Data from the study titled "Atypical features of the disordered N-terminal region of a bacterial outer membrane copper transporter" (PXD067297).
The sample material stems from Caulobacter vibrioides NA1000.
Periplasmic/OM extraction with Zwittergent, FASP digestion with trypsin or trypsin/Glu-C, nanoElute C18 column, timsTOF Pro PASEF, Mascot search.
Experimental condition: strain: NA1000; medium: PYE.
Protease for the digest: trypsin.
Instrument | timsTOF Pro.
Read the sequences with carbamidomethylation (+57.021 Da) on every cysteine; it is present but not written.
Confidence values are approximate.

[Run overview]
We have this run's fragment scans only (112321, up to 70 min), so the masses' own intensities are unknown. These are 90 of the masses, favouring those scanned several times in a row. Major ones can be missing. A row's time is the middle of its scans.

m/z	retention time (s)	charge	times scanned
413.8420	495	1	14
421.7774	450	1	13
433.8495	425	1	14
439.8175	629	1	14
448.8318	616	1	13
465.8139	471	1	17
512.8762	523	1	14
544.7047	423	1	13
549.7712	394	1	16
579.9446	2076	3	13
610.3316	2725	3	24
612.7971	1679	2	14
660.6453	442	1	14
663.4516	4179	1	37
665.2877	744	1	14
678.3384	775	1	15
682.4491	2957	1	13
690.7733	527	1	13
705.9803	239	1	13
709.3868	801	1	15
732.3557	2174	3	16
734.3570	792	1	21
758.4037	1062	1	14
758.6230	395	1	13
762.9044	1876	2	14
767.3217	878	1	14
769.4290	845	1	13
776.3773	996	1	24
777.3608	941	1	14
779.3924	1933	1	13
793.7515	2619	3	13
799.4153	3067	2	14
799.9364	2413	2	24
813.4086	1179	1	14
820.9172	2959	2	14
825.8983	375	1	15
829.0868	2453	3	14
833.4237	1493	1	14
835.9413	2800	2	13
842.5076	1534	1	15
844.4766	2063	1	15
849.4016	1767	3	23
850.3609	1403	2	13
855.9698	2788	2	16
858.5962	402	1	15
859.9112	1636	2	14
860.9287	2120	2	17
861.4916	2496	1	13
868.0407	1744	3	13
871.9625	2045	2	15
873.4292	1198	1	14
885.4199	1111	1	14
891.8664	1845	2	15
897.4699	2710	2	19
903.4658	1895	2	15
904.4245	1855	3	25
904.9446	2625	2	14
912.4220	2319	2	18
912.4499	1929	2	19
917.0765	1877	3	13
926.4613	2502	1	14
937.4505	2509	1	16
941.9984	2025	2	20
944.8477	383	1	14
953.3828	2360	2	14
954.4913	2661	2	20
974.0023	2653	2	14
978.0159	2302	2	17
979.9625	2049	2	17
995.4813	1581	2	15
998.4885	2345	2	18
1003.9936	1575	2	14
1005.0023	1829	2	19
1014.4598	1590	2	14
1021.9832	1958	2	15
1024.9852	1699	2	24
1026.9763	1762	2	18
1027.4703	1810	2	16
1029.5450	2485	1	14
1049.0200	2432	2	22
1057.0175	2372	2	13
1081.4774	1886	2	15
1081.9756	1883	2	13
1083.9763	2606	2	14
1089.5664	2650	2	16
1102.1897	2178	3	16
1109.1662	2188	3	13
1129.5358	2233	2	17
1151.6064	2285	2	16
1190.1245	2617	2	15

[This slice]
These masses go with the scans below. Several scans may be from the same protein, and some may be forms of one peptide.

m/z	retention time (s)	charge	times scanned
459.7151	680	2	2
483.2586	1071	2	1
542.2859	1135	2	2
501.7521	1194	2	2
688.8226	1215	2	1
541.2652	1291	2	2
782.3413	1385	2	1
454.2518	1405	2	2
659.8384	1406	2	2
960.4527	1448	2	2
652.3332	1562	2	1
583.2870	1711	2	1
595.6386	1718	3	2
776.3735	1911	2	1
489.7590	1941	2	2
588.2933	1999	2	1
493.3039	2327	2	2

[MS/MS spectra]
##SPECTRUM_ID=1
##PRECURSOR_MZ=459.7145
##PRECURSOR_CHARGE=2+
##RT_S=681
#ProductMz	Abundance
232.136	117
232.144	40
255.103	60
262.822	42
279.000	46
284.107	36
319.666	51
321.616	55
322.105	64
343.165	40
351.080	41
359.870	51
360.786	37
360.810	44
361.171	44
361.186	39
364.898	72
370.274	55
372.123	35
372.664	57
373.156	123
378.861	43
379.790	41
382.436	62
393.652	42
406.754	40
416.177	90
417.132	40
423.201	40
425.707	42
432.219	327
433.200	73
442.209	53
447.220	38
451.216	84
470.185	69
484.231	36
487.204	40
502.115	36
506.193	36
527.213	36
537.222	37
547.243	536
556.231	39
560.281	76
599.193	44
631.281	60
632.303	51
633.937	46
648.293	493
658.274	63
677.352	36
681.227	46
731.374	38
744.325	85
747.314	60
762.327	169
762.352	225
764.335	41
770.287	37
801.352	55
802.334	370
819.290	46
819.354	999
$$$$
Labelled peaks: y2 at 232.144, y3 at 361.186, y4 at 432.219, y5 at 547.243, y6 at 648.293, y7 at 762.327, y8 at 819.354, b8 at 744.325, y7-18(2+) at 372.664, y7-17(2+) at 373.156, y8-18 at 801.352, y8-17 at 802.334, b5-17 at 470.185
Call: VGNTDAEGR
Est. probability: 0.99
Protein: Leucyl aminopeptidase (CCNA_03032, A0A0H3CDR6)

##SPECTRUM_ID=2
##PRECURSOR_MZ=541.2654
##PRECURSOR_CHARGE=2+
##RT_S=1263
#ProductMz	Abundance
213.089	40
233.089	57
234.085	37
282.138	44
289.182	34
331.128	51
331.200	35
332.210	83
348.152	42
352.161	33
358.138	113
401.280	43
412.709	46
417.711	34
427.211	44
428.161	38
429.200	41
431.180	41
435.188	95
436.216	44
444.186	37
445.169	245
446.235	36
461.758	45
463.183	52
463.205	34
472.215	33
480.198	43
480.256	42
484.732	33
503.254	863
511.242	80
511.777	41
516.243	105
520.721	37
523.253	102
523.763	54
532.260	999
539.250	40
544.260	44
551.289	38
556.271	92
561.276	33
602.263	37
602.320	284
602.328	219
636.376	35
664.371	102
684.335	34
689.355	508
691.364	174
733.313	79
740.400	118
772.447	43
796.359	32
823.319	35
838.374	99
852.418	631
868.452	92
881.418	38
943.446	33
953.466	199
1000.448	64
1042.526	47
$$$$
Labelled peaks: y4 at 446.235, y5 at 503.254, y6 at 602.328, y7 at 689.355, y8 at 852.418, y9 at 953.466, y8-18(2+) at 417.711, b2-17 at 213.089, b4-17 at 463.183, b7-18 at 733.313, p-18(2+) at 532.260
Call: QTYSVGDVGR
Est. probability: 0.99
Protein: Lipoprotein (CCNA_03167, A0A0H3CCJ3)

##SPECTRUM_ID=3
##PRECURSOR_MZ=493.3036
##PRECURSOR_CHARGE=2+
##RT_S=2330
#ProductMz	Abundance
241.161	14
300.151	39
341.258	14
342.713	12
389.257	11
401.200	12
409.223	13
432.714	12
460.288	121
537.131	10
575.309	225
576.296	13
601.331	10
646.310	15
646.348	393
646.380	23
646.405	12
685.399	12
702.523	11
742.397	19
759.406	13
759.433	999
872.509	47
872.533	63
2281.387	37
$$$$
Labelled peaks: y3 at 389.257, y4 at 460.288, y5 at 575.309, y6 at 646.348, y7 at 759.433, y8 at 872.509, y7-17 at 742.397, internal DALT at 401.200
Call: LILADALTR
Est. probability: 0.99
Protein: Leucyl aminopeptidase (CCNA_03032, A0A0H3CDR6)

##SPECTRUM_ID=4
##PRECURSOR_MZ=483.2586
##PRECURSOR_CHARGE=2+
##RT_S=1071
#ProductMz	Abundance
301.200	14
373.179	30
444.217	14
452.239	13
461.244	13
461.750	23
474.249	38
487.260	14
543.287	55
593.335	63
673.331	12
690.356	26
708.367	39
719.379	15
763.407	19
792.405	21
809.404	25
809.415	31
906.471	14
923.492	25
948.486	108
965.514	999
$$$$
Labelled peaks: y5 at 593.335, y6 at 708.367, y7 at 809.415, b3 at 373.179, b4 at 444.217, b5 at 543.287, b6 at 690.356, b6-17 at 673.331, p-18(2+) at 474.249, p at 965.514
Call: RTDAVFTR
Est. probability: 0.99
Protein: Lipoprotein (CCNA_03167, A0A0H3CCJ3)

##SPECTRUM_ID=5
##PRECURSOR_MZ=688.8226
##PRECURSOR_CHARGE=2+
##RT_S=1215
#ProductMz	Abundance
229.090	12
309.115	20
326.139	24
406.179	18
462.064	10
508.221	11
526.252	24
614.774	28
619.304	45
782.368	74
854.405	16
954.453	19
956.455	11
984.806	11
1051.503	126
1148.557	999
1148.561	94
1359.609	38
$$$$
Labelled peaks: y5 at 619.304, y6 at 782.368, y8 at 954.453, y9 at 1051.503, y9(2+) at 526.252, y10 at 1148.557, b2 at 229.090, b3-17 at 309.115
Call: NNPPTAYDETVR
Est. probability: 0.90
Protein: Lipoprotein (CCNA_03167, A0A0H3CCJ3)

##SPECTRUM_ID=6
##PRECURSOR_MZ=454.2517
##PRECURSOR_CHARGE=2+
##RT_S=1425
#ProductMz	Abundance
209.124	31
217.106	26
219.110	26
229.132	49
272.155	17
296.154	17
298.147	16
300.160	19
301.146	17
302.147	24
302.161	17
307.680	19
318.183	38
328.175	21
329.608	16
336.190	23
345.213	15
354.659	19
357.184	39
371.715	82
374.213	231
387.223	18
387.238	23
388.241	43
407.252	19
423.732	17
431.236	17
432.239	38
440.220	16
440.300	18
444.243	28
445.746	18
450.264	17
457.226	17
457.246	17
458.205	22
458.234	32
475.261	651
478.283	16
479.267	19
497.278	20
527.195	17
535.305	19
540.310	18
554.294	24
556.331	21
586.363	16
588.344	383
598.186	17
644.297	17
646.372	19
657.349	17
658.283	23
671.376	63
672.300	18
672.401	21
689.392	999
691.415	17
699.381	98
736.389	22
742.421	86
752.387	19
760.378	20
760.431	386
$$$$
Labelled peaks: y4 at 374.213, y5 at 475.261, y6 at 588.344, y7 at 689.392, y8 at 760.431, b2 at 219.110, y2-17 at 229.132, y4-17 at 357.184, y5-18 at 457.246, y5-17 at 458.234, y7-18 at 671.376, y7-18(2+) at 336.190, y8-18 at 742.421, y8-18(2+) at 371.715, b3-18 at 302.147, internal ATLT at 387.223
Call: FATLTGAAR
Est. probability: 0.99
Protein: Leucyl aminopeptidase (CCNA_03032, A0A0H3CDR6)

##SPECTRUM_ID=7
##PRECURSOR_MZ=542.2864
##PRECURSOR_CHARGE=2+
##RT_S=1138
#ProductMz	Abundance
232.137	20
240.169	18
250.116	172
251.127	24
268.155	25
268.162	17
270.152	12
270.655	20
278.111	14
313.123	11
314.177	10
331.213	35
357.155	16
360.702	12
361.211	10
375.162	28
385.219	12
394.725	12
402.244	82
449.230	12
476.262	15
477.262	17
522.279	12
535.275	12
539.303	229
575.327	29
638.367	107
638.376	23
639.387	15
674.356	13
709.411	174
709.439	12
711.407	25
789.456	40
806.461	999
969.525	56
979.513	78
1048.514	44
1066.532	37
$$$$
Labelled peaks: y2 at 232.137, y3 at 331.213, y4 at 402.244, y5 at 539.303, y5(2+) at 270.152, y6 at 638.376, y7 at 709.411, y8 at 806.461, y9 at 969.525, b2 at 278.111, b3 at 375.162, y3-17 at 314.177, y4-17 at 385.219, y5-17 at 522.279, b3-18 at 357.155, a2 at 250.116, internal PAV at 268.162, internal PAVHA at 476.262, internal PAVHAV at 575.327
Call: NYPAVHAVGR
Est. probability: 0.99
Protein: Leucyl aminopeptidase (CCNA_03032, A0A0H3CDR6)

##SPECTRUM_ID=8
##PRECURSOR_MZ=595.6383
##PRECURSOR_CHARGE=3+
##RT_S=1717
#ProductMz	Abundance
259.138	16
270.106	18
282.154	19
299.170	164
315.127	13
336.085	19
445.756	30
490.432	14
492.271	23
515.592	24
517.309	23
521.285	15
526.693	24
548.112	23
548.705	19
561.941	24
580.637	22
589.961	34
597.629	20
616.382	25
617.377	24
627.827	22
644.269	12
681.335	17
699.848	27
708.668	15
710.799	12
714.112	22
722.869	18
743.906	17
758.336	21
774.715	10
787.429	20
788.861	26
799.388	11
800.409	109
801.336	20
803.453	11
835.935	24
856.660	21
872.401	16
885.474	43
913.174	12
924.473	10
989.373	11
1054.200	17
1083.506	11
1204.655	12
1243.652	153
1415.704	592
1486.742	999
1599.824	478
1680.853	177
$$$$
Labelled peaks: y4 at 517.309, y5 at 616.382, y8 at 885.474, y9(2+) at 521.285, y11 at 1243.652, y13 at 1415.704, y14 at 1486.742, y15 at 1599.824, y15(2+) at 800.409, y16(2+) at 835.935, b3 at 299.170, y2-17 at 259.138, y13-17(2+) at 699.848, p-17(3+) at 589.961, internal PGD at 270.106, internal AGDA at 315.127
Call: NAIAGDAMRPGDVLQTR
Est. probability: 0.99
Protein: Leucyl aminopeptidase (CCNA_03032, A0A0H3CDR6)

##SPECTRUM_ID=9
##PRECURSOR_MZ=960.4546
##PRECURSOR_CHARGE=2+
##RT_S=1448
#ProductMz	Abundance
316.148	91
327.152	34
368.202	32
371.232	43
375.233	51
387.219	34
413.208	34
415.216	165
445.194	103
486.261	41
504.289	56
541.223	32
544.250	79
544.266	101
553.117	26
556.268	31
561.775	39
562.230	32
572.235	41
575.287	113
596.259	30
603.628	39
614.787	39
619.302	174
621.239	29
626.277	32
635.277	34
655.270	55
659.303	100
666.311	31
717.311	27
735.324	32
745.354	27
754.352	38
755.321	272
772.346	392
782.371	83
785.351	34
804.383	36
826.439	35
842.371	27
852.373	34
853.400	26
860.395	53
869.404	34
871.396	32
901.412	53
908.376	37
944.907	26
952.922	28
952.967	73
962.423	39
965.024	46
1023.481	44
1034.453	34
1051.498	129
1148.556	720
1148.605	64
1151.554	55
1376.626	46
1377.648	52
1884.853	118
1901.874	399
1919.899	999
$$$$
Relative to scan 5, this peptide measures about 543.26 Da heavier. Shared peaks include that scan's y5, y6, y9 and y10. Shifted by that mass: that scan's b2 to 772.346 (b7 here).
Labelled peaks: y3 at 375.233, y5 at 619.302, y6 at 782.371, y7 at 853.400, y9 at 1051.498, y10 at 1148.556, y12 at 1376.626, y15(2+) at 860.395, b3 at 316.148, b4 at 415.216, b5 at 544.266, b7 at 772.346, b8 at 869.404, y4-18 at 486.261, b7-17 at 755.321, b8-17 at 852.373, a4 at 387.219, p at 1919.899, internal TDVE at 445.194
Call: VTDVENNPPTAYDETVR
Est. probability: 0.99
Protein: Lipoprotein (CCNA_03167, A0A0H3CCJ3)

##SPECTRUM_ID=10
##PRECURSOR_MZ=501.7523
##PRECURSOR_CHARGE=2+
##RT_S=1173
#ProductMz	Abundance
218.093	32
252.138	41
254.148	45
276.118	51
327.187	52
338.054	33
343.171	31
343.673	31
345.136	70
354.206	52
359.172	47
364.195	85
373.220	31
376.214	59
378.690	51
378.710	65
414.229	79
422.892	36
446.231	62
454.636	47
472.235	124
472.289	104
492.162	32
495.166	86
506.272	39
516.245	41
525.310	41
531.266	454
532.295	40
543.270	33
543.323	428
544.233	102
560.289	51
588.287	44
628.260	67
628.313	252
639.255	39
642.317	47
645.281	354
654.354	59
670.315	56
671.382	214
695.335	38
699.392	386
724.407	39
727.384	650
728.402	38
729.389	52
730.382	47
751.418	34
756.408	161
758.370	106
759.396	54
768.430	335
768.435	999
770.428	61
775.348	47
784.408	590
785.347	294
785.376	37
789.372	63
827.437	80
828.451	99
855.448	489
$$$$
Labelled peaks: y3 at 276.118, y5 at 472.235, y8 at 789.372, b5 at 531.266, b6 at 628.313, b7 at 727.384, b7(2+) at 364.195, b8 at 784.408, b9 at 855.448, a7 at 699.392, a8 at 756.408, internal PVG at 254.148
Call: GRPGYPVGAE
Est. probability: 0.99
Protein: Leucyl aminopeptidase (CCNA_03032, A0A0H3CDR6)

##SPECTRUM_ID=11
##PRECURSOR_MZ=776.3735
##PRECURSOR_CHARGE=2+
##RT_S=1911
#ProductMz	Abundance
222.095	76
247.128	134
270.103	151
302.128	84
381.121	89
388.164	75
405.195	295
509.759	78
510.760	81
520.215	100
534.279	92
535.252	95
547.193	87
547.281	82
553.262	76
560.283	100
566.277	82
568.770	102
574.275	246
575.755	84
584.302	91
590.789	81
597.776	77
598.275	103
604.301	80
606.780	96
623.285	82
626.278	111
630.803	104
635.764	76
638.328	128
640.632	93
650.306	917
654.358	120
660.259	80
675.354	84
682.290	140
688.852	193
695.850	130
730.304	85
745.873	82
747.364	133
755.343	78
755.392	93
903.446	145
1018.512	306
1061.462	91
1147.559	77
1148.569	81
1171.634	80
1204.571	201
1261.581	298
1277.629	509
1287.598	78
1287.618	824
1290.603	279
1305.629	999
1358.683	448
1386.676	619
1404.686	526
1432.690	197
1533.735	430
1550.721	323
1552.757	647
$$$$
Labelled peaks: y2 at 247.128, y4 at 405.195, y11 at 1171.634, b3 at 381.121, b5 at 650.306, b6 at 747.364, b9 at 1018.512, b9(2+) at 509.759, b10 at 1147.559, b10(2+) at 574.275, b11 at 1204.571, b12 at 1305.629, b13 at 1404.686, b12-18 at 1287.618, b13-18 at 1386.676, a12 at 1277.629, b10 isotope at 1148.569
Call: GYCLRPTGLEGTVE
Est. probability: 0.99
Protein: Lipoprotein (CCNA_03167, A0A0H3CCJ3)

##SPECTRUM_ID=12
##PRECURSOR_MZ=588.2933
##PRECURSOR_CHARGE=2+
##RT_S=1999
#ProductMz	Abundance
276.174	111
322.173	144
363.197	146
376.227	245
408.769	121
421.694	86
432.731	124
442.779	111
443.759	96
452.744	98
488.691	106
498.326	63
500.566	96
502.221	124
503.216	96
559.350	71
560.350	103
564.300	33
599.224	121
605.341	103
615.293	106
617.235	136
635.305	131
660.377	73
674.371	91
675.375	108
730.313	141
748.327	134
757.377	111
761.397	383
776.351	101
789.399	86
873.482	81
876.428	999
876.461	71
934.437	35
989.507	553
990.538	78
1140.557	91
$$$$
Labelled peaks: y5 at 559.350, y6 at 674.371, y7 at 761.397, y8 at 876.428, y9 at 989.507, b5 at 502.221, b6 at 617.235, b7 at 730.313, b6-18 at 599.224
Call: DALDSDIADLK
Est. probability: 0.99
Protein: Leucyl aminopeptidase (CCNA_03032, A0A0H3CDR6)

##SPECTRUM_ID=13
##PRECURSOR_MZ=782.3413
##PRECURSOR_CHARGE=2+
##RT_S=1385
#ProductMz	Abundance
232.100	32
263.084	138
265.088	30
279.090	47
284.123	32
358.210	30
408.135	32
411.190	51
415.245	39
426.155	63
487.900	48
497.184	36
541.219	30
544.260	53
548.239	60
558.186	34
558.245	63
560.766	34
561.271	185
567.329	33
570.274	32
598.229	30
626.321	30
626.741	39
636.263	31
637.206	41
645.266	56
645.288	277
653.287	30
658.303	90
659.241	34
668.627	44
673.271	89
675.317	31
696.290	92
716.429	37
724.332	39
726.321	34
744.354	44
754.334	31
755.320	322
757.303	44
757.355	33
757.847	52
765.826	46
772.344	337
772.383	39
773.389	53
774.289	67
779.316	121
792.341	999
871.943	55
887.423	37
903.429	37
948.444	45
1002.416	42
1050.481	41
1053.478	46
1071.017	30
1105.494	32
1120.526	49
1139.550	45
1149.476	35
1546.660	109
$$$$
Relative to scan 9, this peptide measures about 356.23 Da lighter. Shared peaks include scan 9's b5 and b7. Moved by the same mass: that scan's y6 to 426.155 (y3 here), y7 to 497.184 (y4 here), y10 to 792.341 (y7 here).
Labelled peaks: y2 at 263.084, y3 at 426.155, y4 at 497.184, y5 at 598.229, y7 at 792.341, y10 at 1149.476, b5 at 544.260, b6 at 658.303, b7 at 772.344, y3-18 at 408.135, y9-18 at 1002.416, b7-18 at 754.334, b7-17 at 755.320, b9-18 at 948.444, b10-17 at 1050.481, b11-18 at 1120.526, a7 at 744.354, internal PPTAYD at 645.288
Call: VTDVENNPPTAYDE
Est. probability: 0.99
Protein: Lipoprotein (CCNA_03167, A0A0H3CCJ3)

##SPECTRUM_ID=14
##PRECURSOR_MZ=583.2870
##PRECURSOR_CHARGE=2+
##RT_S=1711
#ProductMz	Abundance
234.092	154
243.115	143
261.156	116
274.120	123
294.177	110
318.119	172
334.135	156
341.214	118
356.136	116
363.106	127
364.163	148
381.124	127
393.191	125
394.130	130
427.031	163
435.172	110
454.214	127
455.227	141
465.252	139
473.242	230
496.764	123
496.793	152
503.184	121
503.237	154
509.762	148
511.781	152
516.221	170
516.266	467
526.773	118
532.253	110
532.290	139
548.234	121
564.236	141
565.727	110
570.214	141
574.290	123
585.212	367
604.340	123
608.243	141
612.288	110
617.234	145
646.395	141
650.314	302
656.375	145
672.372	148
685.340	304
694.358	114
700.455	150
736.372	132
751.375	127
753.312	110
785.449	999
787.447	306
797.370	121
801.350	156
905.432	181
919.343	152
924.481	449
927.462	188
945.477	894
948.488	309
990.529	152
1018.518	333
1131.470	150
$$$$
Compared with scan 11, the neutral mass is about 386.17 Da lighter. Shared peaks include scan 11's b3, b5, b9 and b9(2+). Moved by the same mass: scan 11's y11 to 785.449 (y7 here).
Labelled peaks: y5 at 516.266, y6 at 672.372, y7 at 785.449, y8 at 945.477, y8(2+) at 473.242, b3 at 381.124, b5 at 650.314, b8 at 905.432, b9 at 1018.518, b9(2+) at 509.762, y8-18 at 927.462, b3-18 at 363.106, p-18(2+) at 574.290
Call: GYCLRPTGLE
Est. probability: 0.99
Protein: Lipoprotein (CCNA_03167, A0A0H3CCJ3)

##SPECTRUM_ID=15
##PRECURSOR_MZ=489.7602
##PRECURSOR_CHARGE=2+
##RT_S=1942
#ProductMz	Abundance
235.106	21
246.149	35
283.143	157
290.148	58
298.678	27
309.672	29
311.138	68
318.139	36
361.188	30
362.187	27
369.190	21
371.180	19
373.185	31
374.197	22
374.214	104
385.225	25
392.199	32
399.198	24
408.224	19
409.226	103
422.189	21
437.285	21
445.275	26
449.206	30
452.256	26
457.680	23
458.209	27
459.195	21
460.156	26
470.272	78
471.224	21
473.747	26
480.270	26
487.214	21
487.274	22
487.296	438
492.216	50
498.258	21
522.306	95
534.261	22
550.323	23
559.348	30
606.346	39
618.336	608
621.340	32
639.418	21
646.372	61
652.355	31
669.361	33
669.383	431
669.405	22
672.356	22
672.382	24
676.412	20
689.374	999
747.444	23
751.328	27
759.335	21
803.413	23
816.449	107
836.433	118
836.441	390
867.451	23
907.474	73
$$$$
Labelled peaks: y3 at 374.214, y4 at 487.296, y5 at 618.336, y5(2+) at 309.672, y6 at 689.374, y7 at 836.441, y8 at 907.474, b3 at 290.148, b4 at 361.188, y4-17 at 470.272
Call: AAFAMLQAR
Est. probability: 0.99
Protein: Leucyl aminopeptidase (CCNA_03032, A0A0H3CDR6)

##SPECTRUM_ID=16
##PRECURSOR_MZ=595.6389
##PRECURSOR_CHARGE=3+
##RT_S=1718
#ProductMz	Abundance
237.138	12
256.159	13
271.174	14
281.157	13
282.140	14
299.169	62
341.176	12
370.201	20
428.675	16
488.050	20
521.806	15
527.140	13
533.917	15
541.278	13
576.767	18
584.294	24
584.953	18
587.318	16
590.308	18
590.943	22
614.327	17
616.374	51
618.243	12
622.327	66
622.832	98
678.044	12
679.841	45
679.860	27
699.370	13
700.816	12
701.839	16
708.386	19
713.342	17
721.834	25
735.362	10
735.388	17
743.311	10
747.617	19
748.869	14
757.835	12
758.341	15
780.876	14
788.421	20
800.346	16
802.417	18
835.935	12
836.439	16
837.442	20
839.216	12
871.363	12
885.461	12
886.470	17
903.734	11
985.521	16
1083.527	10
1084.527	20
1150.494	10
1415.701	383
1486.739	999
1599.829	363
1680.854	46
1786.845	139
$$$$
The same precursor as scan 8 and at about the same time. Shared peaks include scan 8's b3, y5, y8, y13, y14, y15 and y16(2+).
Labelled peaks: y5 at 616.374, y7 at 788.421, y8 at 885.461, y11(2+) at 622.327, y12(2+) at 679.841, y13 at 1415.701, y14 at 1486.739, y15 at 1599.829, y16(2+) at 835.935, b3 at 299.169, b4 at 370.201, y14-17(2+) at 735.362, b3-18 at 281.157, b3-17 at 282.140, b12-17(2+) at 576.767, a3 at 271.174, y11(2+) isotope at 622.832, y16(2+) isotope at 836.439
Call: NAIAGDAMRPGDVLQTR
Est. probability: 0.99
Protein: Leucyl aminopeptidase (CCNA_03032, A0A0H3CDR6)

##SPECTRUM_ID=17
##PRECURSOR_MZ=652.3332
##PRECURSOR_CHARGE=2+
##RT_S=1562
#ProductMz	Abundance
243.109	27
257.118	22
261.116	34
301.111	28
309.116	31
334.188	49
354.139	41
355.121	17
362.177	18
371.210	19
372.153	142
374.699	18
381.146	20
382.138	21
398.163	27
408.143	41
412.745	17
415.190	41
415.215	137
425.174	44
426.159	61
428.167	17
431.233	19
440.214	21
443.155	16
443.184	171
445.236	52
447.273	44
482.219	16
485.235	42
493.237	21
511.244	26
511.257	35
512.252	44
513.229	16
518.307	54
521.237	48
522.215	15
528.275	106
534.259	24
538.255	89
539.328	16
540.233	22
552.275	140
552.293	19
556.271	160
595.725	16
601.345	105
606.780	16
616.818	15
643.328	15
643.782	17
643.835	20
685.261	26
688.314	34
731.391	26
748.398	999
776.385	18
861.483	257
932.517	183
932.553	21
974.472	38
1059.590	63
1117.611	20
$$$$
Labelled peaks: y4 at 415.215, y5 at 552.275, y7 at 748.398, y7(2+) at 374.699, y8 at 861.483, y9 at 932.517, y11 at 1117.611, y12(2+) at 616.818, b4 at 372.153, b5 at 443.184, b6 at 556.271, b9(2+) at 445.236, y5-18 at 534.259, b4-18 at 354.139, b4-17 at 355.121, b5-18 at 425.174, b5-17 at 426.159, b6-18 at 538.255, b10-17(2+) at 485.235, a5 at 415.190, a6 at 528.275, p-18(2+) at 643.328, p-17(2+) at 643.835, internal DGQ at 301.111, internal PVH at 334.188, internal IPVH at 447.273, internal PVHPVA at 601.345
Call: ADGQAIPVHPVAE
Est. probability: 0.99
Protein: Leucyl aminopeptidase (CCNA_03032, A0A0H3CDR6)

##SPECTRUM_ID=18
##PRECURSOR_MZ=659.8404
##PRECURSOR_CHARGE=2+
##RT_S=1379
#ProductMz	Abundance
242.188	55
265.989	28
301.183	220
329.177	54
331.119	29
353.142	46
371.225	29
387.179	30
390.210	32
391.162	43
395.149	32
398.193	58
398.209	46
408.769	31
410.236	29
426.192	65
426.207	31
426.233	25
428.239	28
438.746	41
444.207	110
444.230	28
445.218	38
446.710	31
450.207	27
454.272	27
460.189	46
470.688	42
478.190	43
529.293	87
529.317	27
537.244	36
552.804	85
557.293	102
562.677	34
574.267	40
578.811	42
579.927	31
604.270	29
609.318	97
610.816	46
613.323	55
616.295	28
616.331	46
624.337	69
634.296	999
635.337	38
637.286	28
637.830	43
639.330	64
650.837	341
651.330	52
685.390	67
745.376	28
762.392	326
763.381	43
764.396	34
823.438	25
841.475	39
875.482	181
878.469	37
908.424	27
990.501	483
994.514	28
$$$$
Labelled peaks: y4 at 450.207, y5 at 537.244, y6 at 634.296, y7 at 762.392, y8 at 875.482, y9 at 990.501, y12(2+) at 609.318, b4 at 329.177, b5 at 444.207, b6 at 557.293, b7 at 685.390, b9-18(2+) at 426.233, a6 at 529.293, p-18(2+) at 650.837, p-17(2+) at 651.330, internal IK at 242.188, internal PSSGM at 460.189
Call: TGGLDIKPSSGMR
Est. probability: 0.99
Protein: Leucyl aminopeptidase (CCNA_03032, A0A0H3CDR6)

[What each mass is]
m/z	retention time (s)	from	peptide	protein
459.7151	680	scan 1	VGNTDAEGR	Leucyl aminopeptidase (A0A0H3CDR6)
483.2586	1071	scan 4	RTDAVFTR	Lipoprotein (A0A0H3CCJ3)
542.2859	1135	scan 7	NYPAVHAVGR	Leucyl aminopeptidase (A0A0H3CDR6)
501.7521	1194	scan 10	GRPGYPVGAE	Leucyl aminopeptidase (A0A0H3CDR6)
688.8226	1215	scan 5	NNPPTAYDETVR	Lipoprotein (A0A0H3CCJ3)
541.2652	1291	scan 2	QTYSVGDVGR	Lipoprotein (A0A0H3CCJ3)
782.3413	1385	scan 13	VTDVENNPPTAYDE	Lipoprotein (A0A0H3CCJ3)
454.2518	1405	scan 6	FATLTGAAR	Leucyl aminopeptidase (A0A0H3CDR6)
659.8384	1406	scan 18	TGGLDIKPSSGMR	Leucyl aminopeptidase (A0A0H3CDR6)
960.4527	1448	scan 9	VTDVENNPPTAYDETVR	Lipoprotein (A0A0H3CCJ3)
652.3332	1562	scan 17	ADGQAIPVHPVAE	Leucyl aminopeptidase (A0A0H3CDR6)
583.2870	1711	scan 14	GYCLRPTGLE	Lipoprotein (A0A0H3CCJ3)
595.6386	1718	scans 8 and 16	NAIAGDAMRPGDVLQTR	Leucyl aminopeptidase (A0A0H3CDR6)
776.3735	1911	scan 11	GYCLRPTGLEGTVE	Lipoprotein (A0A0H3CCJ3)
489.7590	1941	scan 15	AAFAMLQAR	Leucyl aminopeptidase (A0A0H3CDR6)
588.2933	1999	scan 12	DALDSDIADLK	Leucyl aminopeptidase (A0A0H3CDR6)
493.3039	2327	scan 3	LILADALTR	Leucyl aminopeptidase (A0A0H3CDR6)

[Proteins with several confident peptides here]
- Scans 1, 3, 6, 7, 8, 10, 12, 15, 16, 17 and 18: 10 peptides of Leucyl aminopeptidase (CCNA_03032, A0A0H3CDR6). These scans cover residues 12-24, 195-204, 238-250, 287-303, 310-327, 339-347, 390-400, 440-449 and 455-463 of its 466 residues.
- Scans 2, 4, 5, 9, 11, 13 and 14: 7 peptides of Lipoprotein (CCNA_03167, A0A0H3CCJ3). These scans cover residues 173-182, 217-230, 235-242 and 260-276 of its 284 residues.